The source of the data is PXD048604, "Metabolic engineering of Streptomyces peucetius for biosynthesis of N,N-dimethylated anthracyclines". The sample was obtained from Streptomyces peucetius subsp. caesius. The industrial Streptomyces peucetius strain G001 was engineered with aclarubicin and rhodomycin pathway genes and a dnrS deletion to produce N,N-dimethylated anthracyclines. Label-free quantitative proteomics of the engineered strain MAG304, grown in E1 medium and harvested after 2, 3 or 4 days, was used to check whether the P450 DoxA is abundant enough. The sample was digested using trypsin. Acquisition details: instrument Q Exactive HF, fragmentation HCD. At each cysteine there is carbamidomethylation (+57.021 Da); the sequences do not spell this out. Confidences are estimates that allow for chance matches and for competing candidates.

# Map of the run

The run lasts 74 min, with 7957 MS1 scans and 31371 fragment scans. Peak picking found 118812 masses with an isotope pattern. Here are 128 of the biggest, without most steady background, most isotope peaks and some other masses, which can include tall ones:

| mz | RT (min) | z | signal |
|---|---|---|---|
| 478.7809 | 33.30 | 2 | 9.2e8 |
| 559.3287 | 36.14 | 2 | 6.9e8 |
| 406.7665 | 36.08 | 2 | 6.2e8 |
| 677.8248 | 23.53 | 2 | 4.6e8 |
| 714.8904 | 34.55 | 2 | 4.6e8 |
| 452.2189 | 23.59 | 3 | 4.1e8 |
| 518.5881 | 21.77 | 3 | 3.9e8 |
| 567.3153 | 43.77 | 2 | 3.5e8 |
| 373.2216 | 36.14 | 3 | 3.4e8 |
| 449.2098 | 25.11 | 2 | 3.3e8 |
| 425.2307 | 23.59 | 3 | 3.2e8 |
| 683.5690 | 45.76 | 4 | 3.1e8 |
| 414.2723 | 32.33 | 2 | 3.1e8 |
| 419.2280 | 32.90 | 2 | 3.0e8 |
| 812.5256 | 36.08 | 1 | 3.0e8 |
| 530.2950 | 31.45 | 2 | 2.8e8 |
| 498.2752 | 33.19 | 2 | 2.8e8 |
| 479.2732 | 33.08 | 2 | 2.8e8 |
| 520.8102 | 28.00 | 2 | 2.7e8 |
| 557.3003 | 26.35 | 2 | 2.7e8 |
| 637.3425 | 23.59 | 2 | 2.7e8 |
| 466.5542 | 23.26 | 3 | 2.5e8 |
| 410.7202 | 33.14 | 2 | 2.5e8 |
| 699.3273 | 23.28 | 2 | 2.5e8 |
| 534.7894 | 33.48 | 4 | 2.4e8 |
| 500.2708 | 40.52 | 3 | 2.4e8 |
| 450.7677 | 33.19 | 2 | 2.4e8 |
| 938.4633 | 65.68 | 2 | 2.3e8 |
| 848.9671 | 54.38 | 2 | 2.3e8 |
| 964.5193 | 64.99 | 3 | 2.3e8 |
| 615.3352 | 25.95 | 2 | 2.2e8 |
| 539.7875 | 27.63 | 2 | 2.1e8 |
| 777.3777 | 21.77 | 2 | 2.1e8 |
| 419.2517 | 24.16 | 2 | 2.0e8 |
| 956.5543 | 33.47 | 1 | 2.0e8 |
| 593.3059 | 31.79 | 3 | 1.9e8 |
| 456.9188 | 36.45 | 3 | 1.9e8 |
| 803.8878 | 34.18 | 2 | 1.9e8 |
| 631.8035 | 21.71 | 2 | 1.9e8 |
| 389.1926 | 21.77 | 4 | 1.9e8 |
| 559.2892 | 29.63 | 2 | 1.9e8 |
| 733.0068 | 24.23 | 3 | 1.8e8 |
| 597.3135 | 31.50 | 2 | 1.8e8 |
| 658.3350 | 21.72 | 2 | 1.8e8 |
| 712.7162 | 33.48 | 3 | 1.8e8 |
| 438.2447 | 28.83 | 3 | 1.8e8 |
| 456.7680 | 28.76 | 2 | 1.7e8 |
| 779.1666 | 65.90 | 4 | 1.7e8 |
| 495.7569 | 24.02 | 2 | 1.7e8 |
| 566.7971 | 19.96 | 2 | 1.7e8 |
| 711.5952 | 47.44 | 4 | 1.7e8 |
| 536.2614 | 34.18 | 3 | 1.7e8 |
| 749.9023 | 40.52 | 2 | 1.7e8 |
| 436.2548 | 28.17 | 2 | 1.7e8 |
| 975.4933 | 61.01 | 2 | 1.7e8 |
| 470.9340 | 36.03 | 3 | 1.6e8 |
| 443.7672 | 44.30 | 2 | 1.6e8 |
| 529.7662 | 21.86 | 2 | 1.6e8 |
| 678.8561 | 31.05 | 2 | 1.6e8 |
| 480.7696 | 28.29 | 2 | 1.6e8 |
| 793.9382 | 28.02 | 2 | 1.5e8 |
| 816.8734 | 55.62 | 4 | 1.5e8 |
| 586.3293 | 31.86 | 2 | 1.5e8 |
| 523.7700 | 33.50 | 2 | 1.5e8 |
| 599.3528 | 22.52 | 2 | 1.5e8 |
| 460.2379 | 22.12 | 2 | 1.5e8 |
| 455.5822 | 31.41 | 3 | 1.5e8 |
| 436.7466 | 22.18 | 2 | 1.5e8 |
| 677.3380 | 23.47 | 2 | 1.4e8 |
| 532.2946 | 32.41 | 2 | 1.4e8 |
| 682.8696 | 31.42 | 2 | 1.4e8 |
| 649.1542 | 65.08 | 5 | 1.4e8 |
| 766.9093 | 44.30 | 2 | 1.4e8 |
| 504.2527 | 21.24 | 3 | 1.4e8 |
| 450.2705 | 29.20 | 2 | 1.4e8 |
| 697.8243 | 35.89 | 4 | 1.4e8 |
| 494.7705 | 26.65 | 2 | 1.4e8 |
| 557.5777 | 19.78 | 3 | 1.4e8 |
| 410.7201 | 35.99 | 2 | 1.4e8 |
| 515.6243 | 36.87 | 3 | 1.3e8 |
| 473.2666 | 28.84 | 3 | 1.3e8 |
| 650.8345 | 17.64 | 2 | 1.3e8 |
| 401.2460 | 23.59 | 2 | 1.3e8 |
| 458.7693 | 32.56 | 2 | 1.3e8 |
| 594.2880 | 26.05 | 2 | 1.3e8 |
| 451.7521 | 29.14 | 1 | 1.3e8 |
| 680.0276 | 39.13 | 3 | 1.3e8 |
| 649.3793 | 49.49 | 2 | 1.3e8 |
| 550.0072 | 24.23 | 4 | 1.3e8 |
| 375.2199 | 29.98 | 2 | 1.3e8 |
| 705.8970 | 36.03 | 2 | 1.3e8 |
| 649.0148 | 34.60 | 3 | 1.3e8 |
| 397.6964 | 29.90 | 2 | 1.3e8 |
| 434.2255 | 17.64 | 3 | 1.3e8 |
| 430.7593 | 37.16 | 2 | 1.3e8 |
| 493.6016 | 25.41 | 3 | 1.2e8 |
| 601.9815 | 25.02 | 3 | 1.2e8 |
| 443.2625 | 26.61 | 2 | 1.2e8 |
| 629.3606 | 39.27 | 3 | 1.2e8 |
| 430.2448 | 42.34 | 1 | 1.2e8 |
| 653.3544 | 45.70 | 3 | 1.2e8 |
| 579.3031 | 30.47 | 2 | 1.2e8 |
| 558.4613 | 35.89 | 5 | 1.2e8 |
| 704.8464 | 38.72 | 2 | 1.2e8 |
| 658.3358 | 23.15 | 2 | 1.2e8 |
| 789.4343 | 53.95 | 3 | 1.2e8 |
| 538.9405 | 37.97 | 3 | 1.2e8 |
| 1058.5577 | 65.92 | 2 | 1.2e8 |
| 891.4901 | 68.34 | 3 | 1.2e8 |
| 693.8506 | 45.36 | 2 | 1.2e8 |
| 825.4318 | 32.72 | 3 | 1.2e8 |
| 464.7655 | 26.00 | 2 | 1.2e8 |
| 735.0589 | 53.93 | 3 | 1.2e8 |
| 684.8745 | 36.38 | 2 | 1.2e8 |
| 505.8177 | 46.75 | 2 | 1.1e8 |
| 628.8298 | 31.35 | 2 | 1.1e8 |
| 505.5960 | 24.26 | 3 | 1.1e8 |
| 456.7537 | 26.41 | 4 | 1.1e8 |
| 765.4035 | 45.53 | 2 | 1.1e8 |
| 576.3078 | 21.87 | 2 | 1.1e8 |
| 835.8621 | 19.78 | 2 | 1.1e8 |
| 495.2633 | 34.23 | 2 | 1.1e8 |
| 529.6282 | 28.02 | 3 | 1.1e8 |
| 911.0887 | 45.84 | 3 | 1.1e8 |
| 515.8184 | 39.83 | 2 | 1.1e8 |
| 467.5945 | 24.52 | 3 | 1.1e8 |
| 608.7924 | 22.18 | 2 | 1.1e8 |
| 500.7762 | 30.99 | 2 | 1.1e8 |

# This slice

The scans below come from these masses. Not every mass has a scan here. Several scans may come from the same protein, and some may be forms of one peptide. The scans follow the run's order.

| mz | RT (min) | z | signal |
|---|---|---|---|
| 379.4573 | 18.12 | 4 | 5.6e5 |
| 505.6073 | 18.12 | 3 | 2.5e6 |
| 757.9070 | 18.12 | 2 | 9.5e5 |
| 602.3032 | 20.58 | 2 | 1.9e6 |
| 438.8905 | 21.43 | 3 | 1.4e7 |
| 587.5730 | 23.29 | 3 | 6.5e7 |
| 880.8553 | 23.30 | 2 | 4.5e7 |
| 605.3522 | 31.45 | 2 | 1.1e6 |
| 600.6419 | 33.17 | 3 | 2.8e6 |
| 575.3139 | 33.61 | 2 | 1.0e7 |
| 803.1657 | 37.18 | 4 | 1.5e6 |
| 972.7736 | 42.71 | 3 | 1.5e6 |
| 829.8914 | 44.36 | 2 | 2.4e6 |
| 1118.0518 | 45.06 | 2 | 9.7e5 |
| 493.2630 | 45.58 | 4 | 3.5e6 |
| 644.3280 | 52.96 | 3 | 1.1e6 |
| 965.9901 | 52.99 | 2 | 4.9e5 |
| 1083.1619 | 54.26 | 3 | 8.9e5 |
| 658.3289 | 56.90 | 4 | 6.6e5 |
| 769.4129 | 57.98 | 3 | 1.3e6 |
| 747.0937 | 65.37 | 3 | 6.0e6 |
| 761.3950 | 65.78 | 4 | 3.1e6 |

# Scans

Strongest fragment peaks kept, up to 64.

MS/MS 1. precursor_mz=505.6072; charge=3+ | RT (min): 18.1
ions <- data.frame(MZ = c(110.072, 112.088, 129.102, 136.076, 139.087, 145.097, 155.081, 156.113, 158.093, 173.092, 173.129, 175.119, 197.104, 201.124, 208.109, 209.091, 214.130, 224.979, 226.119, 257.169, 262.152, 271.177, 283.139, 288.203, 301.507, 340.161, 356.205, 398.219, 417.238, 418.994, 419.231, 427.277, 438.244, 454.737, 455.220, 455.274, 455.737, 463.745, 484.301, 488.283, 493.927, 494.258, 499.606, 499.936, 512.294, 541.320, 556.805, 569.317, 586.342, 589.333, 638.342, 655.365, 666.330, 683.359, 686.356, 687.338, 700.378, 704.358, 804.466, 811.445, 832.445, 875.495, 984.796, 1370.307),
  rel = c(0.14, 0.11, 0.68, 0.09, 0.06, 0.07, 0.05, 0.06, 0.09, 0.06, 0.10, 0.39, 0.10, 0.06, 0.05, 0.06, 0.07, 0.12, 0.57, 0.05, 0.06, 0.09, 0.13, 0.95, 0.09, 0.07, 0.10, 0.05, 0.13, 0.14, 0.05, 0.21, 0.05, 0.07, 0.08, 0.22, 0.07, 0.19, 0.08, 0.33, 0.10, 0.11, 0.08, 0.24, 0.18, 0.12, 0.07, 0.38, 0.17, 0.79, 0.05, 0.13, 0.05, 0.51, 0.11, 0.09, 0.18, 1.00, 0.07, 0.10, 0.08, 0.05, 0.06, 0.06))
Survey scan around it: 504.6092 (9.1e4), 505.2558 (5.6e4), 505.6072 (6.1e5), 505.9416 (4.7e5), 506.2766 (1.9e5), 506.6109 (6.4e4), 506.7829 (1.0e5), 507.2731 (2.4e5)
Leading candidate: GRAAVGGNKDTAEIR
Estimated confidence: 99%
Alternative assignments: none found
Fragment assignments: 175.119 y1, 288.203 y2, 488.283 y4, 589.333 y5, 704.358 y6, 214.130 b2, 356.205 b4, 455.274 b5, 512.294 b6, 569.317 b7, 683.359 b8, 463.745 b10++, 158.093 y1-NH3, 271.177 y2-NH3, 687.338 y6-NH3, 197.104 b2-NH3, 438.244 b5-NH3, 666.330 b8-NH3, 454.737 b10-H2O++, 257.169 a3, 427.277 a5, 484.301 a6, 541.320 a7, 655.365 a8, 499.606 precursor-H2O+++, 499.936 precursor-NH3+++, 145.097 TA-CO internal, 155.081 TA-H2O internal, 173.092 TA internal, 112.088 R-NH3 immonium

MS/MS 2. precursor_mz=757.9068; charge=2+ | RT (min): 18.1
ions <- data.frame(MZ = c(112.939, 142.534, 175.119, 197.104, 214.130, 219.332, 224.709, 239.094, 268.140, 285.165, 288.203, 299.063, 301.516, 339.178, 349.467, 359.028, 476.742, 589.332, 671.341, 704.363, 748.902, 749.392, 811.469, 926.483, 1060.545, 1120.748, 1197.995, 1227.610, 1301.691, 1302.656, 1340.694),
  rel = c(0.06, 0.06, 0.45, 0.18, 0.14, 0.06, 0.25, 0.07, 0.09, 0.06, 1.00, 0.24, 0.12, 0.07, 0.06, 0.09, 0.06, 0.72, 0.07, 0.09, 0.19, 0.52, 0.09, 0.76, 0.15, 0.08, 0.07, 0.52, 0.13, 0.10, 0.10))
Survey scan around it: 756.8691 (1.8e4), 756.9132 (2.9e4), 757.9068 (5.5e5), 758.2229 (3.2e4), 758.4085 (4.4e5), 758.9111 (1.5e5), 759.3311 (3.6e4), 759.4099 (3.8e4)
The same neutral mass as scan 1, at another charge and at about the same time. The peaks in common include that scan's b2, y1, y2, y5 and y6.
Leading candidate: GRAAVGGNKDTAEIR
Estimated confidence: 99%
Alternative assignments: none found
Fragment assignments: 175.119 y1, 288.203 y2, 589.332 y5, 704.363 y6, 1060.545 y10, 1301.691 y13, 214.130 b2, 285.165 b3, 926.483 b10, 1227.610 b13, 1340.694 b14, 197.104 b2-NH3, 268.140 b3-NH3, 339.178 b4-NH3, 748.902 precursor-H2O++, 749.392 precursor-NH3++

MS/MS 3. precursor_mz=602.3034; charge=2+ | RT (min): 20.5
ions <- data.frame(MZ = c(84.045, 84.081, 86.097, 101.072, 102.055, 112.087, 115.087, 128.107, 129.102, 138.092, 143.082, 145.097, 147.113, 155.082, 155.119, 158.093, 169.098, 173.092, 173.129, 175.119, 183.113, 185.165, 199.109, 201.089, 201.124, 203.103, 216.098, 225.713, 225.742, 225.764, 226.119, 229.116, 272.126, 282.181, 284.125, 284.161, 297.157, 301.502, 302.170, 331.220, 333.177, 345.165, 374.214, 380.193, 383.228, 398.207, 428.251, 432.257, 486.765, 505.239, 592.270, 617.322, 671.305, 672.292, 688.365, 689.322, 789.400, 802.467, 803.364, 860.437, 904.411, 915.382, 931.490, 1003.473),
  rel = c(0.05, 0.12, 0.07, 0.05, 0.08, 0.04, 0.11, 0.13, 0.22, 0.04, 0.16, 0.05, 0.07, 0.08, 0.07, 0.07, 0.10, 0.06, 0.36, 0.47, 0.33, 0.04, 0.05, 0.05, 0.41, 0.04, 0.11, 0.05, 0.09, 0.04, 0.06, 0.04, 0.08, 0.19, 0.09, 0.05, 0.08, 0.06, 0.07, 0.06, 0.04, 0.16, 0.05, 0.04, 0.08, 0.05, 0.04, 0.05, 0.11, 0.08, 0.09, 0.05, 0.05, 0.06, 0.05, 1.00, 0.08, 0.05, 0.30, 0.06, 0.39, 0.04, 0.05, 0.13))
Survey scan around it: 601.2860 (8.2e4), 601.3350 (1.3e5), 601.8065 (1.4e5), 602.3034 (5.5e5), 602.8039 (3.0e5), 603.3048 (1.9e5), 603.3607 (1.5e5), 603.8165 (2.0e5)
Leading candidate: VTVTNPSGGTDR
Estimated confidence: 99%
Alternative assignments: none found
Fragment assignments: 175.119 y1, 505.239 y5, 592.270 y6, 689.322 y7, 345.165 y7++, 803.364 y8, 904.411 y9, 1003.473 y10, 201.124 b2, 158.093 y1-NH3, 671.305 y7-H2O, 672.292 y7-NH3, 183.113 b2-H2O, 282.181 b3-H2O, 383.228 b4-H2O, 173.129 a2, 216.098 TN internal, 284.161 TVT-H2O internal, 302.170 TVT internal, 112.087 R-NH3 immonium

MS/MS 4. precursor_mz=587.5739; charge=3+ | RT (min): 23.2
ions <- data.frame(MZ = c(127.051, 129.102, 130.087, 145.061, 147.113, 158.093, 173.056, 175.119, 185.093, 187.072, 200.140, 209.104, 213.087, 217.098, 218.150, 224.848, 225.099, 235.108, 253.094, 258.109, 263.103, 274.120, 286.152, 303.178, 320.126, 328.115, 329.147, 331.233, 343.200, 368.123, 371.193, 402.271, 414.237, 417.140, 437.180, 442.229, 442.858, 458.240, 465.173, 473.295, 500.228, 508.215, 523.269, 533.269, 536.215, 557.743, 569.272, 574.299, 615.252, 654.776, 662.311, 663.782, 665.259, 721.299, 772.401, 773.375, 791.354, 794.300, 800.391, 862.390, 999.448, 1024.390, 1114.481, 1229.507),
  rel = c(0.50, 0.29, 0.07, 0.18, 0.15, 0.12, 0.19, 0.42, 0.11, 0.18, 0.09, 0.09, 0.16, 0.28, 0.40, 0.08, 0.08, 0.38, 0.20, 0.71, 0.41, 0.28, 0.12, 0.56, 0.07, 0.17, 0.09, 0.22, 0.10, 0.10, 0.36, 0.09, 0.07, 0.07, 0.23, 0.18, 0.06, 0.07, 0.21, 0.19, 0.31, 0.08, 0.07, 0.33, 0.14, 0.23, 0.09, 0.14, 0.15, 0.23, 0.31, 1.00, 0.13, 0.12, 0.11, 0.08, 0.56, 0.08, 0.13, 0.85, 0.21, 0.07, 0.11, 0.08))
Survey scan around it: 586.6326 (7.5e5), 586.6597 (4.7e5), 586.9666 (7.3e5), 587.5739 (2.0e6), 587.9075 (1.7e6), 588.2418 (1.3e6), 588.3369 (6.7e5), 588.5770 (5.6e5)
Leading candidate: GDFDPDDHAEETEQR
Estimated confidence: 99%
Alternative assignments: none found
Fragment assignments: 175.119 y1, 303.178 y2, 533.269 y4, 662.311 y5, 791.354 y6, 862.390 y7, 999.448 y8, 500.228 y8++, 1114.481 y9, 557.743 y9++, 1229.507 y10, 615.252 y10++, 663.782 y11++, 721.299 y12++, 173.056 b2, 320.126 b3, 158.093 y1-NH3, 286.152 y2-NH3, 654.776 y11-H2O++, 417.140 b4-H2O, 145.061 a2, 185.093 DP-CO internal, 209.104 HA internal, 213.087 DP internal, 225.099 DH-CO internal, 235.108 DF-CO internal, 253.094 DH internal, 258.109 EQ internal, 263.103 DF internal, 328.115 DPD internal, 368.123 DDH internal, 465.173 PDDH internal

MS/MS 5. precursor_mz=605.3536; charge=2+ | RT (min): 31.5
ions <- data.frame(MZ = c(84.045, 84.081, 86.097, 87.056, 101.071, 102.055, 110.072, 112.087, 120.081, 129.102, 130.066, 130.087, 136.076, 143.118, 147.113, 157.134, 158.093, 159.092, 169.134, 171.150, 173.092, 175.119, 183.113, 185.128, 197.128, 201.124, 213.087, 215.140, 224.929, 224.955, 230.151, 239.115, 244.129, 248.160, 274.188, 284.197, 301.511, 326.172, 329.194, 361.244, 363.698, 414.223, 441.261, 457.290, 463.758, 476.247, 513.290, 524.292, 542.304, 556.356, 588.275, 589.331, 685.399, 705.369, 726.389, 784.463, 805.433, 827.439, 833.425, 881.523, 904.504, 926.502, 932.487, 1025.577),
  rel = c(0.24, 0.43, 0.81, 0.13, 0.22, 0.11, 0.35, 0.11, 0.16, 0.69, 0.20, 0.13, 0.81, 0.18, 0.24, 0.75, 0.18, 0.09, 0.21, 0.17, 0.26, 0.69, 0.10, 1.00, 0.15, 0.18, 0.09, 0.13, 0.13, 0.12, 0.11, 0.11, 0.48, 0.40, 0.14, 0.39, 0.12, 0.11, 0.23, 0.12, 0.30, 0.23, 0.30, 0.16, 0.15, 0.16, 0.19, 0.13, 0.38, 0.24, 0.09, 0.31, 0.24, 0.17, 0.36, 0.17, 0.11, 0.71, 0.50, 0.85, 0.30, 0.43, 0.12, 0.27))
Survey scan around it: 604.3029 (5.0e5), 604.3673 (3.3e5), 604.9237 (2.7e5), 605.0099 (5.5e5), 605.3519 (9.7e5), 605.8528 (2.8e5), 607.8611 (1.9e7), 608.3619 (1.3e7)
Leading candidate: AIVVTHLETAR
Estimated confidence: 99%
Alternative assignments: none found
Source protein: Elongation factor G-like protein EF-G2 (OGH68_06285, A0ABY6IHC0)
Fragment assignments: 175.119 y1, 476.247 y4, 589.331 y5, 726.389 y6, 363.698 y6++, 827.439 y7, 414.223 y7++, 926.502 y8, 463.758 y8++, 1025.577 y9, 513.290 y9++, 185.128 b2, 284.197 b3, 158.093 y1-NH3, 329.194 y3-H2O, 157.134 a2, 173.092 TA internal, 183.113 VT-H2O internal, 201.124 VT internal, 239.115 TH internal, 84.045 E-H2O immonium, 86.097 L/I immonium, 102.055 E immonium, 110.072 H immonium, 112.087 R-NH3 immonium
Probably mixed in: RVGGATYQVPVEVKPGR, 3+, precursor 605.01. Ions: 441.261 b5, 457.290 y4, 542.304 b6, 556.356 y5, 685.399 y6, 705.369 b7, 784.463 y7, 833.425 b8, 881.523 y8

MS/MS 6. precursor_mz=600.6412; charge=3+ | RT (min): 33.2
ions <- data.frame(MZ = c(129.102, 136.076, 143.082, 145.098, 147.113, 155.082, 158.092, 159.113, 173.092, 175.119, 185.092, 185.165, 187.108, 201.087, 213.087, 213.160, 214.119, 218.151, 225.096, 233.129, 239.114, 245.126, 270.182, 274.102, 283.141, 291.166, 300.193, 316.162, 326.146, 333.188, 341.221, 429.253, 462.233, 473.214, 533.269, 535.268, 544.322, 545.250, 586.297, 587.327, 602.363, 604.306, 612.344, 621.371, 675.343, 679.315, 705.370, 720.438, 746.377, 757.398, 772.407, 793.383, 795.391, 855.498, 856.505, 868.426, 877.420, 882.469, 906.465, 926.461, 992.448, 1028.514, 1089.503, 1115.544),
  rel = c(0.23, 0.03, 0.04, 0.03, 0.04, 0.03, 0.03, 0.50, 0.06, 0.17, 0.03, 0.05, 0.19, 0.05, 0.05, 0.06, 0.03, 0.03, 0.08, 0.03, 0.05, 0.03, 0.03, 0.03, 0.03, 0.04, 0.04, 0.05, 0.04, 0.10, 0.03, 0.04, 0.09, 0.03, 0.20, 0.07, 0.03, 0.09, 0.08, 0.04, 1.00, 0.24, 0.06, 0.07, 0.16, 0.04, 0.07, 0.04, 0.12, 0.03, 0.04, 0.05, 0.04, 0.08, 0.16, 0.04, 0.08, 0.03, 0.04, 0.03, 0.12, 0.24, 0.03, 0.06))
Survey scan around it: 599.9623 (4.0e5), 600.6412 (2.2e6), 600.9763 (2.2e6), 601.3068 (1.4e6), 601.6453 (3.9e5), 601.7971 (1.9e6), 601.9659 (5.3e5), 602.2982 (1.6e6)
Leading candidate: SVLFTHSPGQAAAAEASR
Estimated confidence: 99%
Alternative assignments: none found
Fragment assignments: 175.119 y1, 333.188 y3, 462.233 y4, 533.269 y5, 604.306 y6, 675.343 y7, 746.377 y8, 1028.514 y11, 1115.544 y12, 187.108 b2, 300.193 b3, 772.407 b7, 926.461 b9, 158.092 y1-NH3, 245.126 y2-NH3, 316.162 y3-NH3, 586.297 y6-H2O, 429.253 b4-H2O, 159.113 a2, 143.082 AA internal, 155.082 PG internal, 173.092 AE-CO internal, 185.092 SP internal, 185.165 VL-CO internal, 201.087 AE internal, 213.160 VL internal, 214.119 AAA internal, 239.114 TH internal, 283.141 PGQ internal, 326.146 THS internal, 473.214 FTHS internal

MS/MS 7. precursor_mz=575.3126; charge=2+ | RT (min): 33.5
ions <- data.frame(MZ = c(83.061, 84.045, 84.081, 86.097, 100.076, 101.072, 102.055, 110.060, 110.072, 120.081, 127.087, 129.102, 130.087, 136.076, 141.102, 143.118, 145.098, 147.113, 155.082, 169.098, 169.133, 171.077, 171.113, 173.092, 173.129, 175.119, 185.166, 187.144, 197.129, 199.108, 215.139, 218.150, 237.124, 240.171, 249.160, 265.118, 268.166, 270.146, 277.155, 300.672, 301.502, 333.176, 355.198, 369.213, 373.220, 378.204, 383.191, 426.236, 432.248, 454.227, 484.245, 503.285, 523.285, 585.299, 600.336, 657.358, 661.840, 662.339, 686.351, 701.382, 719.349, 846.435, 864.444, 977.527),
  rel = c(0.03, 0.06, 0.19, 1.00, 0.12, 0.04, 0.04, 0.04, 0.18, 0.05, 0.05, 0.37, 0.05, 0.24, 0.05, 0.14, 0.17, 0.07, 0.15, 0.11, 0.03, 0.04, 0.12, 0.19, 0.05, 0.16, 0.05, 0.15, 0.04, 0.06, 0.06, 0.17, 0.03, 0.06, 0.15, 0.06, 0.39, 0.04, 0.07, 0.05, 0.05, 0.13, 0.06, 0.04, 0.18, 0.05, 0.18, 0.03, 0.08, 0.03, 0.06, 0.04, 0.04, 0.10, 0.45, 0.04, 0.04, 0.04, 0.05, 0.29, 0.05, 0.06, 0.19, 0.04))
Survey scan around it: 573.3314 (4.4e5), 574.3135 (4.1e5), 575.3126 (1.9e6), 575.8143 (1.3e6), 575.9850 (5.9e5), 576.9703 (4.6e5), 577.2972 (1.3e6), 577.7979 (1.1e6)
Leading candidate: ATLYTPAVDAK
Estimated confidence: 99%
Alternative assignments: none found
Fragment assignments: 147.113 y1, 218.150 y2, 333.176 y3, 432.248 y4, 503.285 y5, 600.336 y6, 300.672 y6++, 701.382 y7, 864.444 y8, 977.527 y9, 173.092 b2, 129.102 y1-H2O, 130.087 y1-NH3, 846.435 y8-H2O, 155.082 b2-H2O, 268.166 b3-H2O, 145.098 a2, 141.102 PA-CO internal, 143.118 AV-CO internal, 169.098 PA internal, 171.113 AV internal, 187.144 TL-CO internal, 197.129 TL-H2O internal, 199.108 TP internal, 215.139 TL internal, 237.124 YT-CO internal, 249.160 LY-CO internal, 265.118 YT internal, 270.146 TPA internal, 277.155 LY internal, 369.213 TPAV internal, 378.204 TLY internal, 383.191 PAVD internal, 454.227 PAVDA internal, 84.081 K-NH3 immonium, 86.097 L/I immonium, 136.076 Y immonium

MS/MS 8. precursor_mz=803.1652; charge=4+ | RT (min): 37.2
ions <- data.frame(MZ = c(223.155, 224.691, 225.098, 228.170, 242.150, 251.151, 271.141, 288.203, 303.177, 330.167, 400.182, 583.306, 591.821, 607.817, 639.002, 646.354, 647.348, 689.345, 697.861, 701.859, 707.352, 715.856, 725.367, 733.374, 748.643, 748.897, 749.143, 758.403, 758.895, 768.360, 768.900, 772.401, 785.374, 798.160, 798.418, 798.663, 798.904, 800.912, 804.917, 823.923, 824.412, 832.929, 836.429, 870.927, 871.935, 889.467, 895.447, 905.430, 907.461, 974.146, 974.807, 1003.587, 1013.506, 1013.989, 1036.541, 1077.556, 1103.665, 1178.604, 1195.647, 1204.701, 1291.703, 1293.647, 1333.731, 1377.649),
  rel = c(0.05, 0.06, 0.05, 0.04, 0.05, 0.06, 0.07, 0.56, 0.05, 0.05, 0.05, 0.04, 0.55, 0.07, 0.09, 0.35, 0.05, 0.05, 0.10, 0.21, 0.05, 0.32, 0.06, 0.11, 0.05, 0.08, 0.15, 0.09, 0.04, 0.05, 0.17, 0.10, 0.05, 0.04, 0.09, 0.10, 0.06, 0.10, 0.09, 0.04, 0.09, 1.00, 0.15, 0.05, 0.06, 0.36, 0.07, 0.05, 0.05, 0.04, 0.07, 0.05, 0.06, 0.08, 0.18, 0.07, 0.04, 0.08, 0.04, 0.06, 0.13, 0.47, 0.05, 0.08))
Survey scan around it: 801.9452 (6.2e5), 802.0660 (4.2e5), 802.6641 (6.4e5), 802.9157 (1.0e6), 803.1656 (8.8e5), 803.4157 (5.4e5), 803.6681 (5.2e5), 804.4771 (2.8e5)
Leading candidate: TDLQPRPIDAADHLGAAAPDHTGRGSAVEIR via the M+2 peak
Estimated confidence: 90%
Alternative assignments: none found
Fragment assignments: 288.203 y2, 591.821 y11++, 697.861 y13++, 733.374 y14++, 768.900 y15++, 832.929 y17++, 889.467 y18++, 639.002 y19+++, 748.643 y29++++, 330.167 b3, 1036.541 b9, 1178.604 b11, 1293.647 b12, 715.856 b13++, 772.401 b14++, 800.912 b15++, 836.429 b16++, 871.935 b17++, 907.461 b18++, 1013.506 b20++, 974.146 b29+++, 583.306 y11-NH3++, 689.345 y13-NH3++, 823.923 y17-H2O++, 824.412 y17-NH3++, 1077.556 y22-H2O++, 707.352 b13-NH3++, 798.160 precursor-H2O++++, 798.418 precursor-NH3++++, 223.155 HL-CO internal, 242.150 LQ internal, 251.151 HL internal, 271.141 GAAA internal, 748.897 y29++++ M+1, 749.143 y29++++ M+2, 798.663 precursor-NH3++++ M+1

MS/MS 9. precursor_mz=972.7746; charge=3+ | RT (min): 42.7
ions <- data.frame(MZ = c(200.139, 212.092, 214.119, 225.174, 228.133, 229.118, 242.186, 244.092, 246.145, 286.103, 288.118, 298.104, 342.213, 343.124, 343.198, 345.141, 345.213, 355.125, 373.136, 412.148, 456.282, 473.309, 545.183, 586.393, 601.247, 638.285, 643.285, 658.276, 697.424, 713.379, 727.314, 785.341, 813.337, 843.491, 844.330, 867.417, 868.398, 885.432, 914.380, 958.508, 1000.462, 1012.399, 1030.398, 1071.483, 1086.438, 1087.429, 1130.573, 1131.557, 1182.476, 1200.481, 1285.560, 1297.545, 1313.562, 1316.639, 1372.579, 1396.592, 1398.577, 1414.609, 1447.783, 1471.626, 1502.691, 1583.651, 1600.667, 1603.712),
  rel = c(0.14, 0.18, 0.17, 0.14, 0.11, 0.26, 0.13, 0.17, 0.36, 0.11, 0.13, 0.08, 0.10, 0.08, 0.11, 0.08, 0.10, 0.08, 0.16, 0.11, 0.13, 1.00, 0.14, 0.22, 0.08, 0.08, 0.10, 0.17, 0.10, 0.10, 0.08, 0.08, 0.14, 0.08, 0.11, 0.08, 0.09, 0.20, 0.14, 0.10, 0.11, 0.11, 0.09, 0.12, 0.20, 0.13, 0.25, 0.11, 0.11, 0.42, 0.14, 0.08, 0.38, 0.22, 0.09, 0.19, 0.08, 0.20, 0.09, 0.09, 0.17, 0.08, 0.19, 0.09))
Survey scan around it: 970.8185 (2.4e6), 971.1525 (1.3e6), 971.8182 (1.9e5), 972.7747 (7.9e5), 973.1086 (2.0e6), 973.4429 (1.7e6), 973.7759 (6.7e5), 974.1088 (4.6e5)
Leading candidate: STDGSVEHTGDNLTGEGEGDDEQIKVNL
Estimated confidence: 99%
Alternative assignments: none found
Fragment assignments: 246.145 y2, 345.213 y3, 473.309 y4, 586.393 y5, 843.491 y7, 958.508 y8, 1130.573 y10, 1316.639 y12, 1502.691 y14, 813.337 b8, 914.380 b9, 1086.438 b11, 1200.481 b12, 1313.562 b13, 1414.609 b14, 1471.626 b15, 1600.667 b16, 228.133 y2-H2O, 229.118 y2-NH3, 456.282 y4-NH3, 697.424 y6-NH3, 286.103 b3-H2O, 343.124 b4-H2O, 658.276 b7-H2O, 1182.476 b12-H2O, 1396.592 b14-H2O, 727.314 b15-H2O++, 1583.651 b16-NH3, 785.341 a8, 1285.560 a13, 214.119 VN internal, 242.186 IK internal, 244.092 GEG internal, 288.118 TGE internal, 342.213 KVN internal, 345.141 TGEG internal, 355.125 DEQ-H2O internal, 373.136 DEQ internal

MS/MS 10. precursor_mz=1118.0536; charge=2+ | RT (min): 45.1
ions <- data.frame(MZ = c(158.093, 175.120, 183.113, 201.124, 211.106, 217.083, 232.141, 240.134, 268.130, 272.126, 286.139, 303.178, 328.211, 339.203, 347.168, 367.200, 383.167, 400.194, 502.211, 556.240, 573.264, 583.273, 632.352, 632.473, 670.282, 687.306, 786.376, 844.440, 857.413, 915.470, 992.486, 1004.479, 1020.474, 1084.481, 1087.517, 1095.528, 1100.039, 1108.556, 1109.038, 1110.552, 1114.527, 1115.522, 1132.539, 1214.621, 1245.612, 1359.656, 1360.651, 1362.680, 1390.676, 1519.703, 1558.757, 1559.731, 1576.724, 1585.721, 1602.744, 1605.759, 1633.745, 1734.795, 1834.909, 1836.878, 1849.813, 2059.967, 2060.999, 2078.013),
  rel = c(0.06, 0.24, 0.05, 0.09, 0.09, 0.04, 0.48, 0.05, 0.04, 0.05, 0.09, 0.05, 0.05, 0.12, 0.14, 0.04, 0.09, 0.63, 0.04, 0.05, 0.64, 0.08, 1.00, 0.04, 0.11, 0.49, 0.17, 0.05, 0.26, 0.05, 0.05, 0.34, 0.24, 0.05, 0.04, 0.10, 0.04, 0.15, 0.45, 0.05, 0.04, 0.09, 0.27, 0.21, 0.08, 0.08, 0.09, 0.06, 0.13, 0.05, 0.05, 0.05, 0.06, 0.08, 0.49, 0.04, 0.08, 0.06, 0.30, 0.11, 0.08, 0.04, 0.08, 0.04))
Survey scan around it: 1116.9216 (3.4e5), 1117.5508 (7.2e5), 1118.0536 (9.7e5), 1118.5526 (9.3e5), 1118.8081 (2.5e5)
Leading candidate: RAGDLYGGTEPTTAPDWSLAR via the M+1 peak
Estimated confidence: 90%
Alternative assignments: none found
Fragment assignments: 175.120 y1, 632.352 y5, 844.440 y7, 915.470 y8, 1214.621 y11, 1558.757 y15, 1834.909 y17, 2078.013 y20, 400.194 b4, 1020.474 b10, 1390.676 b14, 1602.744 b16, 2059.967 b20, 158.093 y1-NH3, 383.167 b4-NH3, 1585.721 b16-NH3, 992.486 a10, 1108.556 precursor-H2O++, 1109.038 precursor-NH3++, 183.113 SL-H2O internal, 201.124 SL internal, 286.139 GDL internal, 583.273 PTTAPD internal

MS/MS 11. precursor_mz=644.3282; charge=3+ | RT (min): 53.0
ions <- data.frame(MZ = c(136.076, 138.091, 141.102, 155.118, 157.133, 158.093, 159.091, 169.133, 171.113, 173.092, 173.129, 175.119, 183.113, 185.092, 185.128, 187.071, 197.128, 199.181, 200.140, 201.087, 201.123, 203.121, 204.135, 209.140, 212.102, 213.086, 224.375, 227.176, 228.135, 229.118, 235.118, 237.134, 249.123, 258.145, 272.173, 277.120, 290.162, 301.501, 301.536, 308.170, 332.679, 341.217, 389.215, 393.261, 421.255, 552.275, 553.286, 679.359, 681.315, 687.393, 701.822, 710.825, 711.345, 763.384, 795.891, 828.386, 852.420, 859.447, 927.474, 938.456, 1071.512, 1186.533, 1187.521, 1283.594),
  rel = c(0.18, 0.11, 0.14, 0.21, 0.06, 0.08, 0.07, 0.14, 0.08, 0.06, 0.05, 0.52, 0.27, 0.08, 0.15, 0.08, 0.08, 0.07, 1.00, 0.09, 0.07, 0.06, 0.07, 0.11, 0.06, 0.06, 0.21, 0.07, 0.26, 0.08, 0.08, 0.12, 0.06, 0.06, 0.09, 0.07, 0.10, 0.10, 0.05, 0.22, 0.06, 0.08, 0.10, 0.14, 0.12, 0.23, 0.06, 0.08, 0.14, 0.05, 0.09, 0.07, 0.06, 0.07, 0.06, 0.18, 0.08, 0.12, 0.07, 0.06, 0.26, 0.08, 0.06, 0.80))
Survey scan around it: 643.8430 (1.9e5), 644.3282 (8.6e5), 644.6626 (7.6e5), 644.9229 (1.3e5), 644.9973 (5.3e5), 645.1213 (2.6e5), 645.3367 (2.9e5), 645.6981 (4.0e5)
Leading candidate: NLIAVHPDGSVFEYVDR
Estimated confidence: 99%
Alternative assignments: none found
Source protein: VOC family protein (OGH68_31255, A0ABY6IER7)
Fragment assignments: 175.119 y1, 389.215 y3, 552.275 y4, 681.315 y5, 828.386 y6, 1071.512 y9, 1186.533 y10, 1283.594 y11, 710.825 y12++, 795.891 y14++, 852.420 y15++, 228.135 b2, 341.217 b3, 158.093 y1-NH3, 701.822 y12-H2O++, 200.140 a2, 157.133 IA-CO internal, 171.113 AV internal, 185.092 PD-CO internal, 185.128 IA internal, 199.181 LI-CO internal, 209.140 VH-CO internal, 213.086 PD internal, 227.176 LI internal, 235.118 HP internal, 237.134 VH internal, 249.123 FE-CO internal, 277.120 FE internal, 308.170 AVH internal, 421.255 IAVH internal, 136.076 Y immonium

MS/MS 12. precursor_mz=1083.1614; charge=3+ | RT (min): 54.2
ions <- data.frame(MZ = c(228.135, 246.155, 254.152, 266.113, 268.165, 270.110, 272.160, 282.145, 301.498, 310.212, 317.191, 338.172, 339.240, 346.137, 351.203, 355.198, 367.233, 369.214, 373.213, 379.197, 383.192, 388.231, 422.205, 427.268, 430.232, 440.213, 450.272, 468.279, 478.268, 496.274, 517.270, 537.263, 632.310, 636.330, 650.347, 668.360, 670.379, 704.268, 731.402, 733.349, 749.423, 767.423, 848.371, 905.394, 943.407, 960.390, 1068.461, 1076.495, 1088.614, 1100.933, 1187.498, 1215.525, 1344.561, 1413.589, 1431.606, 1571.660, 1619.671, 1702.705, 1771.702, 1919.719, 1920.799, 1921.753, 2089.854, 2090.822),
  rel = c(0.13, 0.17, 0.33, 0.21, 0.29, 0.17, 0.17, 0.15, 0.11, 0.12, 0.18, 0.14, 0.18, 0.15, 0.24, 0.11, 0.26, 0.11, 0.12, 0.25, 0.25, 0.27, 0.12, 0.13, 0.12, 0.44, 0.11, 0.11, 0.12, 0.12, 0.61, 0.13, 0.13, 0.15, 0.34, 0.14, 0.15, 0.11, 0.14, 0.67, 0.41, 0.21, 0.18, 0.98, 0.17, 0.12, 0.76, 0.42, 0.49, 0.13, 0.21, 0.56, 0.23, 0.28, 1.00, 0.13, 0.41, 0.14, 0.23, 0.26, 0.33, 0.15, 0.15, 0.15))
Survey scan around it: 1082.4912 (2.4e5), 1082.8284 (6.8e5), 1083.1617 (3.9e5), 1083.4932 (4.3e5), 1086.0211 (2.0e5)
Leading candidate: no reliable match

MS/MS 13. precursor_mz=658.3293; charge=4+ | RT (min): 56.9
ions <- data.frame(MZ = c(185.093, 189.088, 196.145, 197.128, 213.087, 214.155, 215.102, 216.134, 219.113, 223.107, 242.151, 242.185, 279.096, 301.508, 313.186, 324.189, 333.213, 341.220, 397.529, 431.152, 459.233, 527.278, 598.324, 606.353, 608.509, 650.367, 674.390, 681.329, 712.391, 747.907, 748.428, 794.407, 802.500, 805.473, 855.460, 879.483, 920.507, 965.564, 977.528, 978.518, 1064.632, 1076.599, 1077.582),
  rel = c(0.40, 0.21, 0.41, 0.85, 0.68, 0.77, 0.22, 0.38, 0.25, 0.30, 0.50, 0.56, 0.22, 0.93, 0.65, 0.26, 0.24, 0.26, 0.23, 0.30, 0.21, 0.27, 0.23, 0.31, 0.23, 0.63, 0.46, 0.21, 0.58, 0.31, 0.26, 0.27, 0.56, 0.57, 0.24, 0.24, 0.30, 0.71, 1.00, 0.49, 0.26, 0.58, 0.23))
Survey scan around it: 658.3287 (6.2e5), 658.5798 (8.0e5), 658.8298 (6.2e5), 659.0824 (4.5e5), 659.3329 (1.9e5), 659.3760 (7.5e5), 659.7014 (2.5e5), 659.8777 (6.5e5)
Leading candidate: ESYDDPSKVDAPDFVYKDILSVK
Estimated confidence: 90%
Alternative assignments: none found
Fragment assignments: 333.213 y3, 802.500 y7, 965.564 y8, 1064.632 y9, 606.353 y10++, 712.391 y12++, 747.907 y13++, 189.088 a2

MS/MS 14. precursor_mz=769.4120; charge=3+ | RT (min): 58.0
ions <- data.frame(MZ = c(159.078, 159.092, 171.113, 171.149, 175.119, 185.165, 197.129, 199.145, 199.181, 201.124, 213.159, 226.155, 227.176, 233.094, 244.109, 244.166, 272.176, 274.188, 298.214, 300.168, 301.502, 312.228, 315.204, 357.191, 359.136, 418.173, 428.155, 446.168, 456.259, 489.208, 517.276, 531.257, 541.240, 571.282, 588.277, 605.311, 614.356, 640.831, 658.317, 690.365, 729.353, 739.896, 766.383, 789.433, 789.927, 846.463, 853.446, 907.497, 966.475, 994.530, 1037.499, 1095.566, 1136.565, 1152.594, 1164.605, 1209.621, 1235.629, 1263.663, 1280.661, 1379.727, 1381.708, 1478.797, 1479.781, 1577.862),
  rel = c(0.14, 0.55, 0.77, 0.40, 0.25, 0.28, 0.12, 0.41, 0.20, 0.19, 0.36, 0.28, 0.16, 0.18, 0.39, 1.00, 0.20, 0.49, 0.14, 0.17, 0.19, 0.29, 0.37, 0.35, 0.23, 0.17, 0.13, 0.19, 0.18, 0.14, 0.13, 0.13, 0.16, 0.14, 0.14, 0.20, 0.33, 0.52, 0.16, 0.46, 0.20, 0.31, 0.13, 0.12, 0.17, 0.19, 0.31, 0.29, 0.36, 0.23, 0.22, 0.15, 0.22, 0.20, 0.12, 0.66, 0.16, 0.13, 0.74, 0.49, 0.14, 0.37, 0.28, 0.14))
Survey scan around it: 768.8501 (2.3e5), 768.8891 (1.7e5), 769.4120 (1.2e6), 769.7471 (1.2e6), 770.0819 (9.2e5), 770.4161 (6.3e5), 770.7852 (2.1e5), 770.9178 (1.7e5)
Leading candidate: VASDGWLVVVAGGTSHGVGLEAPK
Estimated confidence: 99%
Alternative assignments: none found
Fragment assignments: 244.166 y2, 315.204 y3, 614.356 y6, 907.497 y9, 994.530 y10, 1095.566 y11, 1152.594 y12, 1209.621 y13, 605.311 y13++, 1280.661 y14, 640.831 y14++, 1379.727 y15, 690.365 y15++, 1478.797 y16, 739.896 y16++, 1577.862 y17, 789.433 y17++, 171.113 b2, 729.353 b7, 226.155 y2-H2O, 1381.708 b15-H2O, 159.078 AS internal, 171.149 VV-CO internal, 185.165 LV-CO internal, 199.145 VV internal, 213.159 LV internal, 244.109 GW internal, 272.176 WL-CO internal, 298.214 VVV internal, 300.168 WL internal, 312.228 LVV internal, 357.191 GWL internal, 359.136 DGW internal, 446.168 SDGW internal, 456.259 GWLV internal, 159.092 W immonium

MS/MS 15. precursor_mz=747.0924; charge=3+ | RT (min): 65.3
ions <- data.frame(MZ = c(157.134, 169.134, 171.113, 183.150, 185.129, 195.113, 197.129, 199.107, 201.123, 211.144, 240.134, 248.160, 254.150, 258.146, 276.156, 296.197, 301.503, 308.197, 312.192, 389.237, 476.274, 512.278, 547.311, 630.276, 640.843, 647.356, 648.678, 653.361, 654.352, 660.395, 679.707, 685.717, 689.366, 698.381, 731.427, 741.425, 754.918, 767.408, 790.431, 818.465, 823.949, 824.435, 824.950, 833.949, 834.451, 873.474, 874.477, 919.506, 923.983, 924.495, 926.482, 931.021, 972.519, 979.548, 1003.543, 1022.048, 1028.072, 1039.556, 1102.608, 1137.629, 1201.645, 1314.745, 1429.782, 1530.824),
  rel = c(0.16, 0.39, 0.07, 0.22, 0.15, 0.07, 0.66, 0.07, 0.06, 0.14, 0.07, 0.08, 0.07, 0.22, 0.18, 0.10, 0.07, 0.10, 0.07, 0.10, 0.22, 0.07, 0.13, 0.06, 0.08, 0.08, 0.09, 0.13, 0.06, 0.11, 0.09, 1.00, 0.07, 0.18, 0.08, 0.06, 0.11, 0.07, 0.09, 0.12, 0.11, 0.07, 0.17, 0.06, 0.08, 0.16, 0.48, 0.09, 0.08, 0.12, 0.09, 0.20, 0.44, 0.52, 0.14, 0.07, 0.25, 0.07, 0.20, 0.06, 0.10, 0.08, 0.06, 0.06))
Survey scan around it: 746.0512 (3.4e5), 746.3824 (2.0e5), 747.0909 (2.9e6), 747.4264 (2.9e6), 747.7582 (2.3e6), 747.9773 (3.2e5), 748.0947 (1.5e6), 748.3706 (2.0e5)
Leading candidate: IAPPLTISREELTSALASLEK
Estimated confidence: 99%
Alternative assignments: none found
Fragment assignments: 276.156 y2, 389.237 y3, 476.274 y4, 547.311 y5, 660.395 y6, 731.427 y7, 818.465 y8, 919.506 y9, 767.408 y14++, 823.949 y15++, 874.477 y16++, 931.021 y17++, 979.548 y18++, 1028.072 y19++, 685.717 y19+++, 185.129 b2, 754.918 b14++, 790.431 b15++, 258.146 y2-H2O, 157.134 a2, 741.425 precursor-NH3+++, 308.197 PPL internal, 312.192 PLT internal

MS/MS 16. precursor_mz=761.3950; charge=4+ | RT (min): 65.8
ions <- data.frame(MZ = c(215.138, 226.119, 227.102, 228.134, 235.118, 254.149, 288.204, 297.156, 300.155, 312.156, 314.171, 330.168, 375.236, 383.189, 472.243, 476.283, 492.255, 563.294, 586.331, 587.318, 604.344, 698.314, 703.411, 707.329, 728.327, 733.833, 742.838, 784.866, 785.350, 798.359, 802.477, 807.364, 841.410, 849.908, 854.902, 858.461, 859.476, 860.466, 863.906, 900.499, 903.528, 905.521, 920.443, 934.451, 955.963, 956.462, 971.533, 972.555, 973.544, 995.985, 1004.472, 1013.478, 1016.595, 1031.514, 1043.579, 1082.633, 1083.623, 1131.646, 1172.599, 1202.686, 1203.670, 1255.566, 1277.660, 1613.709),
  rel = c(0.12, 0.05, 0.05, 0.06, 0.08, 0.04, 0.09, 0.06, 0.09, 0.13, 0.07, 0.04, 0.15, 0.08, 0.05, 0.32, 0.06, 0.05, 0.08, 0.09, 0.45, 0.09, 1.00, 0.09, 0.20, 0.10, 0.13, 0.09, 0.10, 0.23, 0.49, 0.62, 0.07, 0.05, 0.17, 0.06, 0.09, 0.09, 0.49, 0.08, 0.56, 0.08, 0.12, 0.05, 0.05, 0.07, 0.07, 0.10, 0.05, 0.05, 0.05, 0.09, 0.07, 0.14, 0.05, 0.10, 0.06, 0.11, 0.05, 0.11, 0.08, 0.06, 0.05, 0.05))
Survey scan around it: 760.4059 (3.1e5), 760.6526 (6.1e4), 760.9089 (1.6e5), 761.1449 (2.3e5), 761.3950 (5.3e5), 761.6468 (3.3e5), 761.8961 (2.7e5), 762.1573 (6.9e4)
Leading candidate: GTPHEEGRDYLGTAELIADLTVVQTSLR via the M+1 peak
Estimated confidence: 99%
Alternative assignments: none found
Fragment assignments: 288.204 y2, 375.236 y3, 476.283 y4, 604.344 y5, 703.411 y6, 802.477 y7, 903.528 y8, 1016.595 y9, 1131.646 y10, 1202.686 y11, 1255.566 b11, 707.329 b13++, 742.838 b14++, 1613.709 b15, 807.364 b15++, 863.906 b16++, 920.443 b17++, 955.963 b18++, 1013.478 b19++, 586.331 y5-H2O, 587.318 y5-NH3, 698.314 b13-H2O++, 733.833 b14-H2O++, 798.359 b15-H2O++, 854.902 b16-H2O++, 1004.472 b19-H2O++, 228.134 a3, 215.138 LT internal, 235.118 PH internal, 300.155 IAD internal, 312.156 DLT-H2O internal, 314.171 AEL internal, 330.168 DLT internal, 956.462 b18++ M+1

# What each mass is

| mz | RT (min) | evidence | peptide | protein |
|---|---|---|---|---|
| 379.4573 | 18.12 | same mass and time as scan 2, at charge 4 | GRAAVGGNKDTAEIR | - |
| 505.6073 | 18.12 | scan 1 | GRAAVGGNKDTAEIR | - |
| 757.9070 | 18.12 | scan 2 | GRAAVGGNKDTAEIR | - |
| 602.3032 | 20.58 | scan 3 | VTVTNPSGGTDR | - |
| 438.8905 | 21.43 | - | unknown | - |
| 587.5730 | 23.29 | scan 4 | GDFDPDDHAEETEQR | - |
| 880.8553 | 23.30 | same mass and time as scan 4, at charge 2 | GDFDPDDHAEETEQR | - |
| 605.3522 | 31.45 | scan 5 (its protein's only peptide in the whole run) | AIVVTHLETAR | Elongation factor G-like protein EF-G2 (A0ABY6IHC0) (rests on one peptide) |
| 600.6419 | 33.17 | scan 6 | SVLFTHSPGQAAAAEASR | - |
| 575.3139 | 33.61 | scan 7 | ATLYTPAVDAK | - |
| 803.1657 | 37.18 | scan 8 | TDLQPRPIDAADHLGAAAPDHTGRGSAVEIR via the M+2 peak | - |
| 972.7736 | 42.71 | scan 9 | STDGSVEHTGDNLTGEGEGDDEQIKVNL | - |
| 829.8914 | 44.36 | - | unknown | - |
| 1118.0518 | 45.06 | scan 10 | RAGDLYGGTEPTTAPDWSLAR via the M+1 peak | - |
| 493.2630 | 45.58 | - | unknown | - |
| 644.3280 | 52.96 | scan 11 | NLIAVHPDGSVFEYVDR | VOC family protein (A0ABY6IER7) |
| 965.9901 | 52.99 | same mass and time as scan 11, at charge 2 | NLIAVHPDGSVFEYVDR | VOC family protein (A0ABY6IER7) |
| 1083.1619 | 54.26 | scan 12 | unknown | - |
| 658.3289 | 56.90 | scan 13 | ESYDDPSKVDAPDFVYKDILSVK | - |
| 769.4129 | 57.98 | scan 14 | VASDGWLVVVAGGTSHGVGLEAPK | - |
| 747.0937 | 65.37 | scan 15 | IAPPLTISREELTSALASLEK | - |
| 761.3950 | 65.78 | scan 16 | GTPHEEGRDYLGTAELIADLTVVQTSLR via the M+1 peak | - |